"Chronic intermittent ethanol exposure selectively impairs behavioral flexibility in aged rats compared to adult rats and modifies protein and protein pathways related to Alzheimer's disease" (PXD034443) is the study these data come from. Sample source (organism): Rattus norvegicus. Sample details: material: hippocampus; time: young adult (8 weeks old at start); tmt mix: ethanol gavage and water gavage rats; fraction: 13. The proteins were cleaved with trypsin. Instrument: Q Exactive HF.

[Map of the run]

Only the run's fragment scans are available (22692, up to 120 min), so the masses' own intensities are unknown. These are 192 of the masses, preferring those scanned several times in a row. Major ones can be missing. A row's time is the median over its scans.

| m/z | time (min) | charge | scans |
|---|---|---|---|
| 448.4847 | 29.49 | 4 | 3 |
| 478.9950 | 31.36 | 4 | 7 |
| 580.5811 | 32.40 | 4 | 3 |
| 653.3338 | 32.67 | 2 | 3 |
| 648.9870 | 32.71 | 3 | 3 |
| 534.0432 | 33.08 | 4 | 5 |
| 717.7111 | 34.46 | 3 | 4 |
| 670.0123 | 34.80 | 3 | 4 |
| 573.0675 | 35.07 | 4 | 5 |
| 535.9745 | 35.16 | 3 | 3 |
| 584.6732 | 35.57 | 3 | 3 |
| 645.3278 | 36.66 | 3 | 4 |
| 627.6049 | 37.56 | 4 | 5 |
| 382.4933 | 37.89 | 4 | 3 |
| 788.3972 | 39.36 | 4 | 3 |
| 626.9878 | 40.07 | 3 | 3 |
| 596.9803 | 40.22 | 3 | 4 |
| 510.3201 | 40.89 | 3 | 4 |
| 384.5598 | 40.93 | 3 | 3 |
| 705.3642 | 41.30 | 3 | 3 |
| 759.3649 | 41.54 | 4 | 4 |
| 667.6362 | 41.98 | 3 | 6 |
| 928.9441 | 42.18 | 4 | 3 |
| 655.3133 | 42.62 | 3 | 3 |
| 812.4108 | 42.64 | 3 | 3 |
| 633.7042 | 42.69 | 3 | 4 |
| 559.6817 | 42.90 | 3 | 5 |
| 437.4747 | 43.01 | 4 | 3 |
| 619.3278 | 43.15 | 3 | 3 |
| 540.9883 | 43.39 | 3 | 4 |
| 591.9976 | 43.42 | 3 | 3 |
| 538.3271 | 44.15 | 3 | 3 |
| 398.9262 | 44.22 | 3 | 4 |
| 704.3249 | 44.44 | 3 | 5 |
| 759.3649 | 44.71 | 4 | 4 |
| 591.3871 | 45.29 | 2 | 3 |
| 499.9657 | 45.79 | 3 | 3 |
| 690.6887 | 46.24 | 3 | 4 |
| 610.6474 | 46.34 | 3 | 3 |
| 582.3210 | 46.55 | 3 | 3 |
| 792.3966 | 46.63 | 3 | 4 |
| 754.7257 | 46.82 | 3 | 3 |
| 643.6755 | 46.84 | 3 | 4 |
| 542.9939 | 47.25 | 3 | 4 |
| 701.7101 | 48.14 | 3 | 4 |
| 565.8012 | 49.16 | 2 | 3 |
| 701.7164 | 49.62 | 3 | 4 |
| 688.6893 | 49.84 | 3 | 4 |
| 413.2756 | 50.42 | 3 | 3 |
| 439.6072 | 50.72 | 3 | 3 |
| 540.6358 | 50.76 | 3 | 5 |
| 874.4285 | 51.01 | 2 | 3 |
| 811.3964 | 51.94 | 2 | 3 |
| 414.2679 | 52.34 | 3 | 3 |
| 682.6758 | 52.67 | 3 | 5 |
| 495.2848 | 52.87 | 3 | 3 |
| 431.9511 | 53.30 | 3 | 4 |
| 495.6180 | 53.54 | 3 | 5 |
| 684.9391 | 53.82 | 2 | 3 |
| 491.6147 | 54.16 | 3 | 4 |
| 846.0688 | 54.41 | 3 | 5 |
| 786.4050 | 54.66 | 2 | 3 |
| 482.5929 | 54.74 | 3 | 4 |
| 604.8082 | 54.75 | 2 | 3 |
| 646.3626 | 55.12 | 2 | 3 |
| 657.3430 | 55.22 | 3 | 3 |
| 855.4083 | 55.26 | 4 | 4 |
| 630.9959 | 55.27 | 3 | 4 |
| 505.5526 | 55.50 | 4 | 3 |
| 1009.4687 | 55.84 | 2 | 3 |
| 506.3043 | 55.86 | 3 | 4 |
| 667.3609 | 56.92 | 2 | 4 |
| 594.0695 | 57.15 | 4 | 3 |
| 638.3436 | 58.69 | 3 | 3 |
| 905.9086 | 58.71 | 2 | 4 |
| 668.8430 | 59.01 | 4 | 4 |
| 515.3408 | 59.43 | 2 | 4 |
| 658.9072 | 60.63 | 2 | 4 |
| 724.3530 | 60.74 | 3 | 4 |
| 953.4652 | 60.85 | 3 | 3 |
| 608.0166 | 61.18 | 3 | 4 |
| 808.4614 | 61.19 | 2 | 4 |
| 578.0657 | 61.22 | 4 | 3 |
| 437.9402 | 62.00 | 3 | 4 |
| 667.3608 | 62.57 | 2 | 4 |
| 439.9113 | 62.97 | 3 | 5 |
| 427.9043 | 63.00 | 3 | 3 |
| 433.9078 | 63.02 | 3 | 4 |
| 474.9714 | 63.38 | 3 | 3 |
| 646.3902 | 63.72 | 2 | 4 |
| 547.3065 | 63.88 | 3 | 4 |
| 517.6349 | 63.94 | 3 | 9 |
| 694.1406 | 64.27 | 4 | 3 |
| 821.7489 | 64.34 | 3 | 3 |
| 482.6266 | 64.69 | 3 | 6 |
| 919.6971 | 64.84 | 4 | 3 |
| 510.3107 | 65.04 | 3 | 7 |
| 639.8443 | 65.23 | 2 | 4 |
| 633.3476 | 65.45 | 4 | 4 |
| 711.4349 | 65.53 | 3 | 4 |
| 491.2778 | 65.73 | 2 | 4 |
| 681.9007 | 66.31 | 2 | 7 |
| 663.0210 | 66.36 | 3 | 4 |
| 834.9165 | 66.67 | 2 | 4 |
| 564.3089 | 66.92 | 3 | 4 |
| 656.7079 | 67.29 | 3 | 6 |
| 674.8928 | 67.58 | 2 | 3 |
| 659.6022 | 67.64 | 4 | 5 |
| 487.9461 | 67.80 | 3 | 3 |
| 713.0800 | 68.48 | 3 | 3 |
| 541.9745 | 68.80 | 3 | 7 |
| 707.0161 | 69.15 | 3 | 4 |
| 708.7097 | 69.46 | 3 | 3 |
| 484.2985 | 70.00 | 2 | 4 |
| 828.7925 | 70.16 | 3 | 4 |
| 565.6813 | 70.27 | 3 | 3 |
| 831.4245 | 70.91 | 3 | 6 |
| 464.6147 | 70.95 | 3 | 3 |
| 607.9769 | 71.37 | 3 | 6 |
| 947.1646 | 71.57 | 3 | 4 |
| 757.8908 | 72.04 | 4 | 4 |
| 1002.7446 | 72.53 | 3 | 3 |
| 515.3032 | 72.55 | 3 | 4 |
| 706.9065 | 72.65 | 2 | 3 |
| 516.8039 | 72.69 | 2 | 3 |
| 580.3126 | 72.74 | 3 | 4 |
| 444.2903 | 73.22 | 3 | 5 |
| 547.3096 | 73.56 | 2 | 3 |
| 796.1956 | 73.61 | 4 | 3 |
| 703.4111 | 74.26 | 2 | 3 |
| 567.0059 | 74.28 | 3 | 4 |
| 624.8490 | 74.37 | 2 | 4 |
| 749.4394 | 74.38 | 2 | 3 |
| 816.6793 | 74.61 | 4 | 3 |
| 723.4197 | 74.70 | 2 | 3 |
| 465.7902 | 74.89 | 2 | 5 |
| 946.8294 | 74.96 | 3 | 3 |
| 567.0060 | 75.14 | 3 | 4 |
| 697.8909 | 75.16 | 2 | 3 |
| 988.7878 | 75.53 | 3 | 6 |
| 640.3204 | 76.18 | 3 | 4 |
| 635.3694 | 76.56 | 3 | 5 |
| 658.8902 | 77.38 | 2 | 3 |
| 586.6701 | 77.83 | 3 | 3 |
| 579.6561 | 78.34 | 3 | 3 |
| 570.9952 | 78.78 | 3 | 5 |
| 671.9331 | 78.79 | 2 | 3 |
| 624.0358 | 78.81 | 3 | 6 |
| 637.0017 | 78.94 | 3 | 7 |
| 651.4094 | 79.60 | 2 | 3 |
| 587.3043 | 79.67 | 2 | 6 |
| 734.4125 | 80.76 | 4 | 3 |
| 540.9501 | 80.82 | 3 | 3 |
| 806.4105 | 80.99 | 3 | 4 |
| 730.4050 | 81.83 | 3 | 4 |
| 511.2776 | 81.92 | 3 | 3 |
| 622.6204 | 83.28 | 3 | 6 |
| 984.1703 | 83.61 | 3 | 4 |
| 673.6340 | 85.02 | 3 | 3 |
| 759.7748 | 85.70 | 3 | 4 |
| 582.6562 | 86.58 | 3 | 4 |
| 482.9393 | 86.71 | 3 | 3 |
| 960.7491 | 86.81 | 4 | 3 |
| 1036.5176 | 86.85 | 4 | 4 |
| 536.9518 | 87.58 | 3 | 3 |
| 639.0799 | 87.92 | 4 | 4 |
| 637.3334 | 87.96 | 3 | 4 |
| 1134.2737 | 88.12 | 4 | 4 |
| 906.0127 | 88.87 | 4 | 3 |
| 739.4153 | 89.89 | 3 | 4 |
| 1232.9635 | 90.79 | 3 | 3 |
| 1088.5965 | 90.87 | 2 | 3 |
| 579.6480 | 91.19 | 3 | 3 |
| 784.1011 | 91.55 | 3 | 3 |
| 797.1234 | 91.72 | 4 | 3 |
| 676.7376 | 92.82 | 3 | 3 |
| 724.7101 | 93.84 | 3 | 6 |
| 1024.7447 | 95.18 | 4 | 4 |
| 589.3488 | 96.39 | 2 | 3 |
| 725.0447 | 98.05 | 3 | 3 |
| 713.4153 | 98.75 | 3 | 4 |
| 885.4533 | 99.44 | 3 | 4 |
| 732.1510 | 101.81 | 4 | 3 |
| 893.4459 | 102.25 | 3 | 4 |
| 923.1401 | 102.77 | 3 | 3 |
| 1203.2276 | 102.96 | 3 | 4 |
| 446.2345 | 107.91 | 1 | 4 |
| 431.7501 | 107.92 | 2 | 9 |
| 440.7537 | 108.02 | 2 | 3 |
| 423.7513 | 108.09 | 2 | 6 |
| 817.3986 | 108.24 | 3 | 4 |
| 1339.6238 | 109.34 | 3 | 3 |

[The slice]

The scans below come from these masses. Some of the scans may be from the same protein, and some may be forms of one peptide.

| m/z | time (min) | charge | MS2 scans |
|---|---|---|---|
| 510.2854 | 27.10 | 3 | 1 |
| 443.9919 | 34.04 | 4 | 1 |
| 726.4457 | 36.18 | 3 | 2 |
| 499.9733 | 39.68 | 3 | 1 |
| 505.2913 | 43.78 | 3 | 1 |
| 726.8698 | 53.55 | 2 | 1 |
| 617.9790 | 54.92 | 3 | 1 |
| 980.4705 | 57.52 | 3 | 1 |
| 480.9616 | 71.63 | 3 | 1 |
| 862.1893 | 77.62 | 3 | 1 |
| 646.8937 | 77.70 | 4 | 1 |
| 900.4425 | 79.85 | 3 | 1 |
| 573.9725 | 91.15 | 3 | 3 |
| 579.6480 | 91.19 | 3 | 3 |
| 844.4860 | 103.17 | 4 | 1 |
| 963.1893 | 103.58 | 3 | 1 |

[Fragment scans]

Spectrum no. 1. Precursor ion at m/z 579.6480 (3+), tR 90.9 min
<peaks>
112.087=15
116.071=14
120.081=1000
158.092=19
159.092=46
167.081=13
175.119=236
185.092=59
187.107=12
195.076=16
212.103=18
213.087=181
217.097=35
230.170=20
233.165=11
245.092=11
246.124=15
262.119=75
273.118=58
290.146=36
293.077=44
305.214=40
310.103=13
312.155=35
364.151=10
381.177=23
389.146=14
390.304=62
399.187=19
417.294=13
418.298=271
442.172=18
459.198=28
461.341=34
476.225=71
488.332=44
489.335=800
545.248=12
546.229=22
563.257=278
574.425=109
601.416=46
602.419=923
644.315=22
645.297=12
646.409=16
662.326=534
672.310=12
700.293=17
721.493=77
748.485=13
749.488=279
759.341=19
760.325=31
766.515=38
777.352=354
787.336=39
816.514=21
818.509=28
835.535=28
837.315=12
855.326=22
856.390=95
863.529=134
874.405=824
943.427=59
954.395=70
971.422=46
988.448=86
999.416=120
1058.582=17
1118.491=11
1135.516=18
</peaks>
Rank 1: [+304.2071]-LALFNPDVSWDR 99%
Identified fragments: immonium R-NH3 112.087, immonium F 120.081, y1-NH3+ 158.092, immonium W 159.092, y1+ 175.119, int(PD-CO) 185.092, int(VS) 187.107, int(NP) 212.103, int(PD) 213.087, int(FN) 262.119, y2-NH3+ 273.118, y2+ 290.146, intact tag 305.214, int(PDV) 312.155, int(SWD) 389.146, a1+ 390.304, int(PDVS) 399.187, b1+ 418.298, y3-NH3+ 459.198, a2+ 461.341, y3+ 476.225, b2+ 489.335, y4-H2O+ 545.248, y4-NH3+ 546.229, y4+ 563.257, a3+ 574.425, b3+ 602.419, y5-H2O+ 644.315, y5-NH3+ 645.297, y5+ 662.326, int(PDVSWD) 700.293, a4+ 721.493, b4+ 749.488, y6-H2O+ 759.341, y6-NH3+ 760.325, y6+ 777.352, a5+ 835.535, y7-H2O+ 856.390, b5+ 863.529, y7+ 874.405, y8-NH3+ 971.422, y8+ 988.448, b7-NH3+ 1058.582, y9-NH3+ 1118.491, y9+ 1135.516

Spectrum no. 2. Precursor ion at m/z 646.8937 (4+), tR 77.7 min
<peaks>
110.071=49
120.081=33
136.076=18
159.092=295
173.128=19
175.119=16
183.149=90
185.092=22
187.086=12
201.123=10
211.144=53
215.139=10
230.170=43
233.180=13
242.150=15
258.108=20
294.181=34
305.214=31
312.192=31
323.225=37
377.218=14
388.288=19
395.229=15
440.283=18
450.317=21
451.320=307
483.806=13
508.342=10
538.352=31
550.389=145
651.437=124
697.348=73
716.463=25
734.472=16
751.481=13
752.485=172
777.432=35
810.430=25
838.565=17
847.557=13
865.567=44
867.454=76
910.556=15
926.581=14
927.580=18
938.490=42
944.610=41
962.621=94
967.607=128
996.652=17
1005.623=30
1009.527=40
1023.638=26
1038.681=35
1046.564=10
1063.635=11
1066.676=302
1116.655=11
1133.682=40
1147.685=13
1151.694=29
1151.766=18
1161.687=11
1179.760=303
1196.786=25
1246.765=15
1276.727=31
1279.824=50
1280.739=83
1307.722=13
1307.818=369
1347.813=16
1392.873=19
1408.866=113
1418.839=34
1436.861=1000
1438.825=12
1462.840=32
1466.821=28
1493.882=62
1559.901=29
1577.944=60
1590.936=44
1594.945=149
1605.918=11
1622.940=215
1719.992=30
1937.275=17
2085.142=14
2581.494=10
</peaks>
Rank 1: [+304.2071]-TK[+304.2071]EVLQEWPLTTVK[+304.2071] 99%
Identified fragments: immonium W 159.092, int(TV-CO) 173.128, int(PL-CO) 183.149, int(TV) 201.123, int(PL) 211.144, int(LT) 215.139, int(LQ) 242.150, int(QE) 258.108, int(PLT-H2O) 294.181, intact tag 305.214, int(PLT) 312.192, y1+ 451.320, y2+ 550.389, y3+ 651.437, y4-H2O+ 734.472, y4+ 752.485, b2+ 838.565, y5-H2O+ 847.557, y5+ 865.567, y6-H2O+ 944.610, y6+ 962.621, b3+ 967.607, a4+ 1038.681, b4+ 1066.676, a5+ 1151.766, b5+ 1179.760, a6+ 1279.824, b6+ 1307.818, a7+ 1408.866, b7-H2O+ 1418.839, b7+ 1436.861, a8+ 1594.945, b8-NH3+ 1605.918, b8+ 1622.940, b9+ 1719.992

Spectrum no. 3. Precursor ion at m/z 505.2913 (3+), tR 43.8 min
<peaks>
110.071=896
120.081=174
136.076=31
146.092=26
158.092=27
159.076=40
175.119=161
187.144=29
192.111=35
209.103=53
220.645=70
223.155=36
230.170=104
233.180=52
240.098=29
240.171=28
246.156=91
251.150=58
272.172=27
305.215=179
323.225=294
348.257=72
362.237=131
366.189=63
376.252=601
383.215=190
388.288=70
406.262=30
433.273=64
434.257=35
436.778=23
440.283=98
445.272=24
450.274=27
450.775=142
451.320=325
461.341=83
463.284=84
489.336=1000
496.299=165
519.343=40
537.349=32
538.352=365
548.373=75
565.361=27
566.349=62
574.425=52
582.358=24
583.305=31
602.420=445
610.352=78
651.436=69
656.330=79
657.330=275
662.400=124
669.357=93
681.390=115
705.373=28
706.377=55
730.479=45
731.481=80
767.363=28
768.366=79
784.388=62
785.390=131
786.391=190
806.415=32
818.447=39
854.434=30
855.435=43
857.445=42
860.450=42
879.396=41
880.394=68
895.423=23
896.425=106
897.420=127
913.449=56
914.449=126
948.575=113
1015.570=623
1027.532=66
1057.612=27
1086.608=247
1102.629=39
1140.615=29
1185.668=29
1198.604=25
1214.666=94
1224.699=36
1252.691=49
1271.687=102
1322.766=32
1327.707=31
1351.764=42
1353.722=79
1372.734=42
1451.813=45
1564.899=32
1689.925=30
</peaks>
Rank 1: [+304.2071]-ALLQQC[+57.0215]LHAR 99%
Identified fragments: immonium H 110.071, y1-NH3+ 158.092, y1+ 175.119, y3++ 192.111, y2+ 246.156, intact tag 305.215, a1+ 348.257, y3-NH3+ 366.189, b1+ 376.252, y3+ 383.215, a2+ 461.341, b2+ 489.336, y4+ 496.299, a3+ 574.425, b3+ 602.420, y5+ 656.330, b4+ 730.479, y6-NH3+ 767.363, y6+ 784.388, y7-NH3+ 895.423

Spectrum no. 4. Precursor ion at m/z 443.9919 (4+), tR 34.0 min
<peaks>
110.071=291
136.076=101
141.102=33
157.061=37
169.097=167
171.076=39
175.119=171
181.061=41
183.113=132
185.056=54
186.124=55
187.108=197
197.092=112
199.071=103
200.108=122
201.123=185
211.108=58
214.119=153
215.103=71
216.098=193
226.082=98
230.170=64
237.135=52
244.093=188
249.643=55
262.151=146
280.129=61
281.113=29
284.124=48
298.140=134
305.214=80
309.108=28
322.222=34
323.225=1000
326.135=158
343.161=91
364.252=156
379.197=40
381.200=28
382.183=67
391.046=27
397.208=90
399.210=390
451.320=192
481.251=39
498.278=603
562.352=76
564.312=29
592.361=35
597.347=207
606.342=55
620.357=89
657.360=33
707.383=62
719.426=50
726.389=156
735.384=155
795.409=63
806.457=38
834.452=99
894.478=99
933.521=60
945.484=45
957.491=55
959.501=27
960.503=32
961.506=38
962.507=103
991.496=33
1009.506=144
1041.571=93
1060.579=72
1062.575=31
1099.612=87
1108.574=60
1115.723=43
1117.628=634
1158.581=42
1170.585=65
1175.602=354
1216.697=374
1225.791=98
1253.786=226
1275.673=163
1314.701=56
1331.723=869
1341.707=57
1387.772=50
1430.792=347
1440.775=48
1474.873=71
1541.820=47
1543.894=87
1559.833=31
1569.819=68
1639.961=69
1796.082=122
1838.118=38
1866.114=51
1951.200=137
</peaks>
Rank 1: [+304.2071]-VNEVDVSEVVHSR 99%
Identified fragments: immonium H 110.071, y1+ 175.119, y3++ 200.108, y4++ 249.643, y2+ 262.151, intact tag 305.214, int(NEV) 343.161, y3-H2O+ 381.200, y3-NH3+ 382.183, y3+ 399.210, y4-NH3+ 481.251, y4+ 498.278, y5+ 597.347, y6+ 726.389, y7-H2O+ 795.409, y8-H2O+ 894.478, y9-H2O+ 1009.506, y10-H2O+ 1108.574, b9+ 1275.673

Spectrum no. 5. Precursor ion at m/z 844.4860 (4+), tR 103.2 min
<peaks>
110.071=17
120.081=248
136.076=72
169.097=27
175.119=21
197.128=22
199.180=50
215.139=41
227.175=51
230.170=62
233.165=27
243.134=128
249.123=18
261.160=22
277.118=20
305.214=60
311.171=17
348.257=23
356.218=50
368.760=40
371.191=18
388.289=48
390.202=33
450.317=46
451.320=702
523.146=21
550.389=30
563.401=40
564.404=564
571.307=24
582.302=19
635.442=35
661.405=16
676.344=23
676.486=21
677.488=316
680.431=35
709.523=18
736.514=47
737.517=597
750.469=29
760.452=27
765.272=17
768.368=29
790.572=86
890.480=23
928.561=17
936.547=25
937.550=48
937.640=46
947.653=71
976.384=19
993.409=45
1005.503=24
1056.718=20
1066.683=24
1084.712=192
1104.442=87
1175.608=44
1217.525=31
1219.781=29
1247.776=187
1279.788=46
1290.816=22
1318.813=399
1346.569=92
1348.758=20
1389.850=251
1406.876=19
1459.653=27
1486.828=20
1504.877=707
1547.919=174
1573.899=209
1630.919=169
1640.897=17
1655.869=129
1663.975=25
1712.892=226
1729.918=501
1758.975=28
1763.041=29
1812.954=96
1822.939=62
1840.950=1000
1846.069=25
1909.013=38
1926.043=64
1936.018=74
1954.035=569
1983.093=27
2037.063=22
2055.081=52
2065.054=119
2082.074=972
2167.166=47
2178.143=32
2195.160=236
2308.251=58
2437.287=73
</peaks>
Rank 1: [+304.2071]-K[+304.2071]PLHYAADC[+47.9847]GQLEILEFLLLK[+304.2071] 90%
Identified fragments: immonium H 110.071, immonium F 120.081, immonium Y 136.076, int(IL-CO) 199.180, int(LE-CO) 215.139, int(IL) 227.175, int(FL-CO) 233.165, int(LE) 243.134, int(EF-CO) 249.123, int(FL) 261.160, int(EF) 277.118, intact tag 305.214, int(LEI) 356.218, int(QLE) 371.191, int(LEF) 390.202, y1+ 451.320, y2+ 564.404, int(PLHYA) 582.302, y3+ 677.488, a1+ 709.523, b1+ 737.517, y4+ 790.572, y5+ 937.640, b3+ 947.653, a4+ 1056.718, y6+ 1066.683, b4+ 1084.712, a5+ 1219.781, b5+ 1247.776, a6+ 1290.816, b6+ 1318.813, b7+ 1389.850, b8+ 1504.877, b9+ 1655.869, b10+ 1712.892, a11+ 1812.954, b11-H2O+ 1822.939, b11+ 1840.950, a12+ 1926.043, b12-H2O+ 1936.018, b12+ 1954.035, b13-H2O+ 2065.054, b14-H2O+ 2178.143

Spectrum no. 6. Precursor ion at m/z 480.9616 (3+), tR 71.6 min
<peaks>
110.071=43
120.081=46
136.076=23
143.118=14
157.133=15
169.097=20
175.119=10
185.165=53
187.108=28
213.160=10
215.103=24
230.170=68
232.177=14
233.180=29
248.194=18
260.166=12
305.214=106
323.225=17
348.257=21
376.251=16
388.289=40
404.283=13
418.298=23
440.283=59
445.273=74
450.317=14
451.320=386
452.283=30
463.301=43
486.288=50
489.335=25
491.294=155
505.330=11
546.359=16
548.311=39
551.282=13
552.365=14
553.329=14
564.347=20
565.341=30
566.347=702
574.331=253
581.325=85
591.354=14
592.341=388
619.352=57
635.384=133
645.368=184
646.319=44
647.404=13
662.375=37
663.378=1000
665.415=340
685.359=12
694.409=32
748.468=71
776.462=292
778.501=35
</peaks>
Rank 1: [+304.2071]-WTAIVDK[+304.2071] 99%
Identified fragments: int(IV-CO) 185.165, int(VD-CO) 187.108, int(IV) 213.160, int(VD) 215.103, intact tag 305.214, y1+ 451.320, a1+ 463.301, b1+ 491.294, a2+ 564.347, y2+ 566.347, b2-H2O+ 574.331, b2+ 592.341, a3+ 635.384, b3-H2O+ 645.368, y3-H2O+ 647.404, b3+ 663.378, y3+ 665.415, a4+ 748.468, b4+ 776.462, y4+ 778.501

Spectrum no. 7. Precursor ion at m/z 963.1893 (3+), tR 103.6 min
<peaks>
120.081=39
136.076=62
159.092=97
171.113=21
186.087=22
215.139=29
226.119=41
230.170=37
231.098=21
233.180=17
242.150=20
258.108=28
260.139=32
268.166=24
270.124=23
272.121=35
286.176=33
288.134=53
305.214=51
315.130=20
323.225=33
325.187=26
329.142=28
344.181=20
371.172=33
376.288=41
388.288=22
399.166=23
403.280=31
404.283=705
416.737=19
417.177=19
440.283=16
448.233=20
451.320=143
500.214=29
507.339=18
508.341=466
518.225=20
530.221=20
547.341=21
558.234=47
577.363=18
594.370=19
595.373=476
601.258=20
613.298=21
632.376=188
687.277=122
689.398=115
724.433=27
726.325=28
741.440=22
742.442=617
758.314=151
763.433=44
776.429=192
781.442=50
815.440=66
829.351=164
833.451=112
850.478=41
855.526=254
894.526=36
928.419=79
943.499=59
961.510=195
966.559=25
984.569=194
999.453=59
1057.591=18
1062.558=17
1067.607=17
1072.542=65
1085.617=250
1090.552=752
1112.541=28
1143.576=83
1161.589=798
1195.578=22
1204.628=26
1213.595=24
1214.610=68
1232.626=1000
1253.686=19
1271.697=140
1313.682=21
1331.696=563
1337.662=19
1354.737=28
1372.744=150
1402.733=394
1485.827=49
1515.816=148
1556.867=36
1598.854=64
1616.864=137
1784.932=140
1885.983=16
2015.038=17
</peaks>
Rank 1: [+304.2071]-VPMGSGQEAAVAITWTEIFSGK[+304.2071] 99%
Identified fragments: immonium F 120.081, immonium W 159.092, int(AV) 171.113, int(GQ) 186.087, int(IT) 215.139, int(TE) 231.098, int(AAV) 242.150, int(QE) 258.108, int(TW-CO) 260.139, int(AIT-H2O) 268.166, int(TW-H2O) 270.124, int(AIT) 286.176, int(TW) 288.134, intact tag 305.214, int(GQE) 315.130, int(TEI) 344.181, a1+ 376.288, int(WTE-H2O) 399.166, b1+ 404.283, int(WTE) 417.177, y1+ 451.320, y2+ 508.341, int(TWTE) 518.225, int(PMGSGQ) 558.234, y3-H2O+ 577.363, y3+ 595.373, b3+ 632.376, b4+ 689.398, y4-H2O+ 724.433, y4+ 742.442, b5+ 776.429, b6-H2O+ 815.440, b6+ 833.451, y5+ 855.526, b7-H2O+ 943.499, b7+ 961.510, y6-H2O+ 966.559, y6+ 984.569, a8+ 1062.558, y7-H2O+ 1067.607, b8-H2O+ 1072.542, y7+ 1085.617, b8+ 1090.552, b9-H2O+ 1143.576, b9+ 1161.589, a10+ 1204.628, b10-H2O+ 1214.610, b10+ 1232.626, y8-H2O+ 1253.686, y8+ 1271.697, b11-H2O+ 1313.682, b11+ 1331.696, y9-H2O+ 1354.737, y9+ 1372.744, b12+ 1402.733, y10+ 1485.827, b13+ 1515.816, y11+ 1556.867, b14-H2O+ 1598.854, b14+ 1616.864, b15-H2O+ 1784.932, b16-H2O+ 1885.983, b17-H2O+ 2015.038

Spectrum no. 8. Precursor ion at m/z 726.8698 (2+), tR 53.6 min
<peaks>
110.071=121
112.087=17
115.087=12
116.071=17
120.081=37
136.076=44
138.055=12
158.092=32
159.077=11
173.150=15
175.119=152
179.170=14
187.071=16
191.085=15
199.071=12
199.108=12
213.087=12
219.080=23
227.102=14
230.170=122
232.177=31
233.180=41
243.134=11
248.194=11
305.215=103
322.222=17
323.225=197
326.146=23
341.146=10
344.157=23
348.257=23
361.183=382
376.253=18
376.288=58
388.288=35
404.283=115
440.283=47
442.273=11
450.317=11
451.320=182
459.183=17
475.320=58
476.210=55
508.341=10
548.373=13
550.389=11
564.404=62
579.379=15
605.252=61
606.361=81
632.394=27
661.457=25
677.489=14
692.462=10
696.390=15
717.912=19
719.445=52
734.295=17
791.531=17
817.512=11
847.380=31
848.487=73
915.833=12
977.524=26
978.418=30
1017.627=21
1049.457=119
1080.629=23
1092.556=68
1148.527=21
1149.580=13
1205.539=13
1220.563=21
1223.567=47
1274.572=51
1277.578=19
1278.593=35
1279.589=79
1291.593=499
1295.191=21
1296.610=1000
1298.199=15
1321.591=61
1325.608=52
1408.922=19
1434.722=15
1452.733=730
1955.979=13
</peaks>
Rank 1: [+304.2071]-VAMLEEN[+0.9840]GER 99%
Identified fragments: immonium R-NH3 112.087, y1-NH3+ 158.092, y1+ 175.119, intact tag 305.215, y3-NH3+ 344.157, y3+ 361.183, a1+ 376.288, b1+ 404.283, y4-NH3+ 459.183, b2+ 475.320, y4+ 476.210, y5+ 605.252, b3+ 606.361, b4+ 719.445, y6+ 734.295, y7+ 847.380, b5+ 848.487, b6+ 977.524, y8+ 978.418, y9+ 1049.457, b7+ 1092.556, b8+ 1149.580, precursor+ 1452.733

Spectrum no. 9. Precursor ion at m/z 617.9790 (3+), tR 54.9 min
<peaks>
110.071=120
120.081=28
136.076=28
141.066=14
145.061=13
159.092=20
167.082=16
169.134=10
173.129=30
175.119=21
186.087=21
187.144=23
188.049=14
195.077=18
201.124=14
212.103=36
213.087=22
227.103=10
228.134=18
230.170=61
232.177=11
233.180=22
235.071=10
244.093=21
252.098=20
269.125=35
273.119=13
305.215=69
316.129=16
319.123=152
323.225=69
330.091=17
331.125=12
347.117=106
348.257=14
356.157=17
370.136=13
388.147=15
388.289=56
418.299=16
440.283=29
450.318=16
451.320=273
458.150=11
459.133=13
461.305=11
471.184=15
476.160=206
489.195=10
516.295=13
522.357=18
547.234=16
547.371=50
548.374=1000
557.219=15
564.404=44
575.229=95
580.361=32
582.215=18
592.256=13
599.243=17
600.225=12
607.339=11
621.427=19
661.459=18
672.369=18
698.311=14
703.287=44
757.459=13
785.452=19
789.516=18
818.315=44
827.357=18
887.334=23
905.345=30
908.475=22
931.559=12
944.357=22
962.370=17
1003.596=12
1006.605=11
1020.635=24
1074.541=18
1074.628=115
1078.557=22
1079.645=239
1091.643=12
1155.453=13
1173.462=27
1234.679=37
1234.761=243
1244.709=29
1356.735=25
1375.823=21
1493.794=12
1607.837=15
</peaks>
Rank 1: C[+57.0215]WEVQDSGQTIPK[+304.2071] 99%
Identified fragments: int(SG) 145.061, immonium W 159.092, int(GQ) 186.087, int(VQ) 228.134, int(QD) 244.093, int(SGQ) 273.119, intact tag 305.215, int(WE) 316.129, a2+ 319.123, int(QDS) 331.125, b2+ 347.117, int(QDSG) 388.147, y1+ 451.320, b3-H2O+ 458.150, b3+ 476.160, a4+ 547.234, y2+ 548.374, b4-H2O+ 557.219, b4+ 575.229, y3+ 661.459, b5+ 703.287, b6+ 818.315, b7-H2O+ 887.334, b7+ 905.345, b8-H2O+ 944.357, b8+ 962.370, b10-H2O+ 1173.462

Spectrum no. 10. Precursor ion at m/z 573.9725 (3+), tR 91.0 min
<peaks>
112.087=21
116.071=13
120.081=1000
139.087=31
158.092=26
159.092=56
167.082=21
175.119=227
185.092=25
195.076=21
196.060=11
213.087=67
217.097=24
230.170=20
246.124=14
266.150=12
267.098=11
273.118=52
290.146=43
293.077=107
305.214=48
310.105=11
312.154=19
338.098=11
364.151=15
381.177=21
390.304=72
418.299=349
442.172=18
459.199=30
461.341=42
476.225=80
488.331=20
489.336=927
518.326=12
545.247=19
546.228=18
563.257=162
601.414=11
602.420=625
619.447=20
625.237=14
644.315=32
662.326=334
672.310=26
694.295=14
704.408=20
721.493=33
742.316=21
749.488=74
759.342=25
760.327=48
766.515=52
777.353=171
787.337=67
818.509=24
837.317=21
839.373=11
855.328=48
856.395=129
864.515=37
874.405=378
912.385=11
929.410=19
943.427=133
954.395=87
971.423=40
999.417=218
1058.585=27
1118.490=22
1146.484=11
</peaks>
Against scan 1, the neutral mass is about 17.03 Da lighter. Shared peaks include that scan's b4+, y1+, y2+, y3+, y4+, y5+, y6+ and y7+. Moved by the same mass: that scan's y8+ to 971.423, y9+ to 1118.490.
Rank 1: [+304.2071]-LALFN[-17.0265]PDVSWDR 90%
Identified fragments: immonium R-NH3 112.087, immonium F 120.081, y1-NH3+ 158.092, immonium W 159.092, int(N[-17.0265]P-CO) 167.082, y1+ 175.119, int(PD-CO) 185.092, int(N[-17.0265]P) 195.076, int(PD) 213.087, y2-NH3+ 273.118, y2+ 290.146, intact tag 305.214, int(N[-17.0265]PD) 310.105, int(PDV) 312.154, a1+ 390.304, b1+ 418.299, y3-NH3+ 459.199, a2+ 461.341, y3+ 476.225, b2+ 489.336, y4-H2O+ 545.247, y4-NH3+ 546.228, y4+ 563.257, b3+ 602.420, y5-H2O+ 644.315, y5+ 662.326, a4+ 721.493, b4+ 749.488, y6-H2O+ 759.342, y6-NH3+ 760.327, y6+ 777.353, y7-H2O+ 856.395, y7+ 874.405, y8-NH3+ 954.395, y8+ 971.423, b7+ 1058.585, y9+ 1118.490

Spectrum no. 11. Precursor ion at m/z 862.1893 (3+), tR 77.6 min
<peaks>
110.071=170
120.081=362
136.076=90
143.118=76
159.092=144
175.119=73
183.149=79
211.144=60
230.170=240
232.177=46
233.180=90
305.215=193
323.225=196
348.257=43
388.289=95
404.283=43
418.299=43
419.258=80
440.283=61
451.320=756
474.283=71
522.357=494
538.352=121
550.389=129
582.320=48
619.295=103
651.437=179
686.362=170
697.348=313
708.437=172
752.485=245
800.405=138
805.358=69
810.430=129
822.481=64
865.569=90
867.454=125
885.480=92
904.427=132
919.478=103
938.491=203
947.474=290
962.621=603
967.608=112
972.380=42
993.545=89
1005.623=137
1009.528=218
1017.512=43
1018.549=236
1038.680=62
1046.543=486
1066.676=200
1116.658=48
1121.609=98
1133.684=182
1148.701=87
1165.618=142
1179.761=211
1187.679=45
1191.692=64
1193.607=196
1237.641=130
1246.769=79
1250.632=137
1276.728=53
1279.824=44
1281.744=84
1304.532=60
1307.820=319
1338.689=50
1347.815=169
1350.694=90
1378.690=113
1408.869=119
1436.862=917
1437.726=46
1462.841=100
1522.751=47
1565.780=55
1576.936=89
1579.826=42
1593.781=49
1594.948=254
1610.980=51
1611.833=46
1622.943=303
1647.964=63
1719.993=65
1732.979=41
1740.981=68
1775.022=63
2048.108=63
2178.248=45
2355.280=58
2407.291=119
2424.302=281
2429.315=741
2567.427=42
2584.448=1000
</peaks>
The same neutral mass as scan 2, in a different charge state and at about the same time. The peaks in common include scan 2's b8+, b9+, y1+, y2+, y3+, y4+, y5+ and y6+.
Rank 1: [+304.2071]-TK[+304.2071]EVLQEWPLTTVK[+304.2071] 99%
Identified fragments: immonium W 159.092, intact tag 305.215, y1+ 451.320, y2+ 550.389, y3+ 651.437, y4+ 752.485, y5+ 865.569, y6+ 962.621, b3+ 967.608, a4+ 1038.680, b4+ 1066.676, y7+ 1148.701, b5+ 1179.761, a6+ 1279.824, b6+ 1307.820, a7+ 1408.869, b7+ 1436.862, a8+ 1594.948, b8+ 1622.943, b9+ 1719.993

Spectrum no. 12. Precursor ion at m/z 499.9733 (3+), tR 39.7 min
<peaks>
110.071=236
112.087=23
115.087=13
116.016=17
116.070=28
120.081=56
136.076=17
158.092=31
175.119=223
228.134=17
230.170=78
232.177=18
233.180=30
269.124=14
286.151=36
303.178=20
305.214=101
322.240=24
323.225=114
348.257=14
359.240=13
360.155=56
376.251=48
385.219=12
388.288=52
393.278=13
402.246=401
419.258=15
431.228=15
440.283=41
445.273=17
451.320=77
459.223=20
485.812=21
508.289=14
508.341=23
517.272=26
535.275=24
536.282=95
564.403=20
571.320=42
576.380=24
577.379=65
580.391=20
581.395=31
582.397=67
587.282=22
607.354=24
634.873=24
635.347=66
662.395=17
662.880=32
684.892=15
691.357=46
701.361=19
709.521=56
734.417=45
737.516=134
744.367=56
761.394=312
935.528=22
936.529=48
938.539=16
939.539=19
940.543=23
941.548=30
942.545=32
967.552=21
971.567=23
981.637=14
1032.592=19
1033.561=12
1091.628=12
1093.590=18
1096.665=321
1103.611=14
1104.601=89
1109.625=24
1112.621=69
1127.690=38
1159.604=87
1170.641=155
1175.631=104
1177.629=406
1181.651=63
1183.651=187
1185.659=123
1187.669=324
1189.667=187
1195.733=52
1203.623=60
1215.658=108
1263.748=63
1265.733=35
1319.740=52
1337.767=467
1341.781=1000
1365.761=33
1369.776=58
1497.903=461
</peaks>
Rank 1: [+304.2071]-K[+304.2071]PFDVQR 99%
Identified fragments: immonium R-NH3 112.087, immonium F 120.081, y1-NH3+ 158.092, y1+ 175.119, y2-NH3+ 286.151, y2+ 303.178, intact tag 305.214, int(PFD) 360.155, y3-NH3+ 385.219, y3+ 402.246, int(PFDV) 459.223, y4+ 517.272, int(PFDVQ) 587.282, b6++ 662.395, a1+ 709.521, b1+ 737.516, y6-NH3+ 744.367, y6+ 761.394, b3+ 981.637, b4+ 1096.665, b5+ 1195.733, precursor+ 1497.903

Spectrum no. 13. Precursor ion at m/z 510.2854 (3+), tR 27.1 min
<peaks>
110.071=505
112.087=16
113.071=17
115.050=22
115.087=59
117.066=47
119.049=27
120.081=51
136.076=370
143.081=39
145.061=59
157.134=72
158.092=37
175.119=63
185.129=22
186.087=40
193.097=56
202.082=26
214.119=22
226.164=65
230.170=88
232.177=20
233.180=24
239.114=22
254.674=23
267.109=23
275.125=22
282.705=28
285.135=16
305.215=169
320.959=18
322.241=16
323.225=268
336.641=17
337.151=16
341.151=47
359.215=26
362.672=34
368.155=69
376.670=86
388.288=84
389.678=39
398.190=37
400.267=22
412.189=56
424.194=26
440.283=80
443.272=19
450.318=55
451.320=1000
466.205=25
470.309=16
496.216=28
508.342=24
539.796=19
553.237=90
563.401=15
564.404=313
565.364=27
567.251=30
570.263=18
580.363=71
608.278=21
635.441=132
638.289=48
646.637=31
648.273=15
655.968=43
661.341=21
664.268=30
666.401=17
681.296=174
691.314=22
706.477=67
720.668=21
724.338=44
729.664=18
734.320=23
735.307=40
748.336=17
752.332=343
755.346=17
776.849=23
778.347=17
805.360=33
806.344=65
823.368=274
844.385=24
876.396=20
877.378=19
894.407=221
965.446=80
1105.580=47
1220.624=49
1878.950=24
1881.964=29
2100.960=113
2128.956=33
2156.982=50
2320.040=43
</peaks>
Rank 1: NATHEQAAAALK[+304.2071] 99%
Identified fragments: immonium H 110.071, int(AA-CO) 115.087, int(AA) 143.081, int(AL-CO) 157.134, a2+ 158.092, int(AL) 185.129, b2+ 186.087, int(AAA) 214.119, y1++ 226.164, int(TH) 239.114, int(HE) 267.109, y2++ 282.705, intact tag 305.215, b6++ 341.151, b7-NH3++ 368.155, b7++ 376.670, b8++ 412.189, b4+ 424.194, y1+ 451.320, int(HEQA) 466.205, int(THEQ) 496.216, b5+ 553.237, y2+ 564.404, y3+ 635.441, b6-NH3+ 664.268, b6+ 681.296, y4+ 706.477, a7+ 724.338, b7-H2O+ 734.320, b7-NH3+ 735.307, b7+ 752.332, b8-H2O+ 805.360, b8-NH3+ 806.344, b8+ 823.368, b9-H2O+ 876.396, b9-NH3+ 877.378, b9+ 894.407, b10+ 965.446

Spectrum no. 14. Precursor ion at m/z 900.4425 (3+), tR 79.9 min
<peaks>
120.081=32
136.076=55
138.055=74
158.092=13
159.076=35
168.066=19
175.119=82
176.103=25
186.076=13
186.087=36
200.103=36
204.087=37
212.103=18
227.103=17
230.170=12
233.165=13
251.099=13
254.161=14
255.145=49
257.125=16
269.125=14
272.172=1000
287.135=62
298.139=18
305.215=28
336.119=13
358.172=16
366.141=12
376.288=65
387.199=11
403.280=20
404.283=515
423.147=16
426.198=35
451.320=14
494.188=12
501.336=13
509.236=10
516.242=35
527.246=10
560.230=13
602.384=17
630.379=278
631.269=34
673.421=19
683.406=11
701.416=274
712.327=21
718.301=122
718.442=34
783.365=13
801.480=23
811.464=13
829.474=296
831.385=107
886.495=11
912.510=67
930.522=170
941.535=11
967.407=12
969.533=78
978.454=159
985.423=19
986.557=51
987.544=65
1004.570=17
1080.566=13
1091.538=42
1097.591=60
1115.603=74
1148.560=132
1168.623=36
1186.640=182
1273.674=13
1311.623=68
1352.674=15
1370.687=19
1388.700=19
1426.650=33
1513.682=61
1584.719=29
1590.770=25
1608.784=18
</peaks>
Rank 1: [+304.2071]-VPEAQTGQASDYGLFLSDEDPR 99%
Identified fragments: immonium F 120.081, immonium Y 136.076, y1-NH3+ 158.092, int(TG) 159.076, y1+ 175.119, int(GQ) 186.087, int(AQ) 200.103, int(PE) 227.103, y2-H2O+ 254.161, y2-NH3+ 255.145, int(GQA) 257.125, int(QTG-H2O) 269.125, y2+ 272.172, int(QTG) 287.135, int(PEA) 298.139, intact tag 305.215, int(DYG) 336.119, int(AQTG) 358.172, a1+ 376.288, y3+ 387.199, b1+ 404.283, int(PEAQ) 426.198, b2+ 501.336, y4+ 516.242, int(PEAQT) 527.246, a3+ 602.384, b3+ 630.379, y5+ 631.269, a4+ 673.421, b4-H2O+ 683.406, b4+ 701.416, y6+ 718.301, a5+ 801.480, b5-H2O+ 811.464, b5+ 829.474, y7+ 831.385, b6-H2O+ 912.510, b6+ 930.522, b7-H2O+ 969.533, y8+ 978.454, b7+ 987.544, y9+ 1091.538, b8-H2O+ 1097.591, b8+ 1115.603, y10+ 1148.560, b9-H2O+ 1168.623, b9+ 1186.640, b10+ 1273.674, y11+ 1311.623, b11-H2O+ 1370.687, b11+ 1388.700, y12+ 1426.650, y13+ 1513.682, y14+ 1584.719, b13-H2O+ 1590.770, b13+ 1608.784

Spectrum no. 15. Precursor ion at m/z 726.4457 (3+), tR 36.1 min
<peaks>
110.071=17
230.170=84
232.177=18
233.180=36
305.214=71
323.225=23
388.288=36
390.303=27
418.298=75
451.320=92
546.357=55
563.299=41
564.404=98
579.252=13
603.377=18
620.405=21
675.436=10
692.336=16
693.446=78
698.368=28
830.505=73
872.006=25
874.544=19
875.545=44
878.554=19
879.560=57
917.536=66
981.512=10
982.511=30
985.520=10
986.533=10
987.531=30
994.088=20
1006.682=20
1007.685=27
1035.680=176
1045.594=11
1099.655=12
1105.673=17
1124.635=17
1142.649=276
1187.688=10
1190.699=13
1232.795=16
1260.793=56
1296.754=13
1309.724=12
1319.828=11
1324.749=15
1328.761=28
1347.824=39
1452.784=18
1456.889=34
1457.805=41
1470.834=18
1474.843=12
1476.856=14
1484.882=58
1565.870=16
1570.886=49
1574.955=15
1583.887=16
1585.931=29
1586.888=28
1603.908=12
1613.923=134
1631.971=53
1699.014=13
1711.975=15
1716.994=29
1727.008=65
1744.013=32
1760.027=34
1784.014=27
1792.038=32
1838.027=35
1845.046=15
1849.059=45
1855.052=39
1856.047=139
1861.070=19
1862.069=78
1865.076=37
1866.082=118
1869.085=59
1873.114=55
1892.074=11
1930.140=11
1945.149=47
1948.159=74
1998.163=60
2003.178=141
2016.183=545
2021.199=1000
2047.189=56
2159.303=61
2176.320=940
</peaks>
Rank 1: [+304.2071]-LQGK[+304.2071]PQSHELK[+304.2071] 99%
Identified fragments: immonium H 110.071, intact tag 305.214, a1+ 390.303, b1+ 418.298, y1+ 451.320, b2+ 546.357, y2+ 564.404, int(PQSHE) 579.252, b3+ 603.377, y3-H2O+ 675.436, int(PQSHEL) 692.336, y3+ 693.446, y4+ 830.505, y10-NH3++ 872.006, y5+ 917.536, a4+ 1007.685, b4+ 1035.680, y6+ 1045.594, y7-H2O+ 1124.635, y7+ 1142.649, a6+ 1232.795, b6+ 1260.793, a7+ 1319.828, b7+ 1347.824, a8+ 1456.889, b8+ 1484.882, y8+ 1574.955, a9+ 1585.931, b9+ 1613.923, y9+ 1631.971, a10+ 1699.014, b10+ 1727.008, y10+ 1760.027

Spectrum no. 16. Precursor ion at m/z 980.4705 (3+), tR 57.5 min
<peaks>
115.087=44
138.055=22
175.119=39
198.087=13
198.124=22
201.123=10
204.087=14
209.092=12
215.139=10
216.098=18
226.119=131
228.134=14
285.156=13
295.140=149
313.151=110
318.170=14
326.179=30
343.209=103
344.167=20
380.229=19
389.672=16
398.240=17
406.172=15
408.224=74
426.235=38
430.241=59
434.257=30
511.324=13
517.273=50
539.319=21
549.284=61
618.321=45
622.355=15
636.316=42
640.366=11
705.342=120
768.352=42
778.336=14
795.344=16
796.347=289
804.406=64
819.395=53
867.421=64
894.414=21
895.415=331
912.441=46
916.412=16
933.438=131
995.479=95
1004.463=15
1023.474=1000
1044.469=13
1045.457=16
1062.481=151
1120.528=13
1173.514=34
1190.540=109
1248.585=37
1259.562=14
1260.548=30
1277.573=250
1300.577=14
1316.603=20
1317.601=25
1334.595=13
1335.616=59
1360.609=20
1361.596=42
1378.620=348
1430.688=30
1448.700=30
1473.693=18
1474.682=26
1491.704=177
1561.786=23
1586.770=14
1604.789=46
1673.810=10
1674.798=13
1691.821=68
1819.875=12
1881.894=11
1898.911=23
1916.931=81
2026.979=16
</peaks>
Rank 1: [+304.2071]-EDSC[+57.0215]VQPQSLLTSQENNSTSSPAR 99%
Identified fragments: y1+ 175.119, int(QS-H2O) 198.087, int(QP-CO) 198.124, int(SL) 201.123, int(LT) 215.139, int(QS) 216.098, int(QP) 226.119, int(VQ) 228.134, int(PQS-H2O) 295.140, int(PQS) 313.151, y3-NH3+ 326.179, y3+ 343.209, int(PQSL) 426.235, y4+ 430.241, b1+ 434.257, y5+ 517.273, int(PQSLL) 539.319, b2+ 549.284, y6+ 618.321, b3+ 636.316, int(PQSLLT) 640.366, a4+ 768.352, b4-H2O+ 778.336, b4+ 796.347, y8+ 819.395, a5+ 867.421, b5+ 895.415, y9-NH3+ 916.412, y9+ 933.438, a6+ 995.479, b6+ 1023.474, y10-H2O+ 1044.469, y10-NH3+ 1045.457, y10+ 1062.481, b7+ 1120.528, y11-NH3+ 1173.514, y11+ 1190.540, b8+ 1248.585, y12-H2O+ 1259.562, y12-NH3+ 1260.548, y12+ 1277.573, b9-H2O+ 1317.601, b9+ 1335.616, y13-H2O+ 1360.609, y13-NH3+ 1361.596, y13+ 1378.620, b10-H2O+ 1430.688, b10+ 1448.700, y14-H2O+ 1473.693, y14-NH3+ 1474.682, y14+ 1491.704, b11+ 1561.786, y15-H2O+ 1586.770, y15+ 1604.789, y16-H2O+ 1673.810, y16-NH3+ 1674.798, y16+ 1691.821, y17+ 1819.875, y18-H2O+ 1898.911, y18+ 1916.931, y19-H2O+ 2026.979

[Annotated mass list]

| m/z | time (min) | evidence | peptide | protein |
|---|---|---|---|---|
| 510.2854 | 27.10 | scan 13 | NATHEQAAAALK[+304.2071] | Dlg3 |
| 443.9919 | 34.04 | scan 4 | [+304.2071]-VNEVDVSEVVHSR | Dlg3 |
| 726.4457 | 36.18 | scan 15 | [+304.2071]-LQGK[+304.2071]PQSHELK[+304.2071] | Nudcd3 |
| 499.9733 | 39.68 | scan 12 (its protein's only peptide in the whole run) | [+304.2071]-K[+304.2071]PFDVQR | Nr2c2 (rests on one peptide) |
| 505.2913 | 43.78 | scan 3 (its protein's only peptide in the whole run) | [+304.2071]-ALLQQC[+57.0215]LHAR | Dtd2 (rests on one peptide) |
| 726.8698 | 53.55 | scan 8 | [+304.2071]-VAMLEEN[+0.9840]GER | Nudcd3 |
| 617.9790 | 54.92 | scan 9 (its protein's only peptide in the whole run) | C[+57.0215]WEVQDSGQTIPK[+304.2071] | Rae1 (rests on one peptide) |
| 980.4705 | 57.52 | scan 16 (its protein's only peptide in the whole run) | [+304.2071]-EDSC[+57.0215]VQPQSLLTSQENNSTSSPAR | Cr1l (rests on one peptide) |
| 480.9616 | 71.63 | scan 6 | [+304.2071]-WTAIVDK[+304.2071] | Ipo7 |
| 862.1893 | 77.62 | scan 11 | [+304.2071]-TK[+304.2071]EVLQEWPLTTVK[+304.2071] | Tln2 |
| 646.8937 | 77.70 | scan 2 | [+304.2071]-TK[+304.2071]EVLQEWPLTTVK[+304.2071] | Tln2 |
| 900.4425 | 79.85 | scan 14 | [+304.2071]-VPEAQTGQASDYGLFLSDEDPR | Tln2 |
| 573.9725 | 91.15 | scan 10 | [+304.2071]-LALFN[-17.0265]PDVSWDR | Ndufa4 |
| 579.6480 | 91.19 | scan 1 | [+304.2071]-LALFNPDVSWDR | Ndufa4 |
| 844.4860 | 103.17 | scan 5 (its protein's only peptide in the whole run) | [+304.2071]-K[+304.2071]PLHYAADC[+47.9847]GQLEILEFLLLK[+304.2071] | Mtpn (rests on one peptide) |
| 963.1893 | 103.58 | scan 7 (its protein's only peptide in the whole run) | [+304.2071]-VPMGSGQEAAVAITWTEIFSGK[+304.2071] | Ptpn23 (rests on one peptide) |

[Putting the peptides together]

- Scans 2, 11 and 14: 2 peptides of Talin 2 (Tln2, D3ZA84). These scans cover residues 40-61 and 349-362 of its 2559 residues.
- Scans 4 and 13: 2 peptides of Disks large homolog 3 (Dlg3, Q62936). These scans cover residues 204-216 and 460-471 of its 849 residues.
- Scans 8 and 15: 2 peptides of NudC domain containing 3 (Nudcd3, A0A8I6A4I4). These scans cover residues 228-237 and 318-328 of its 363 residues.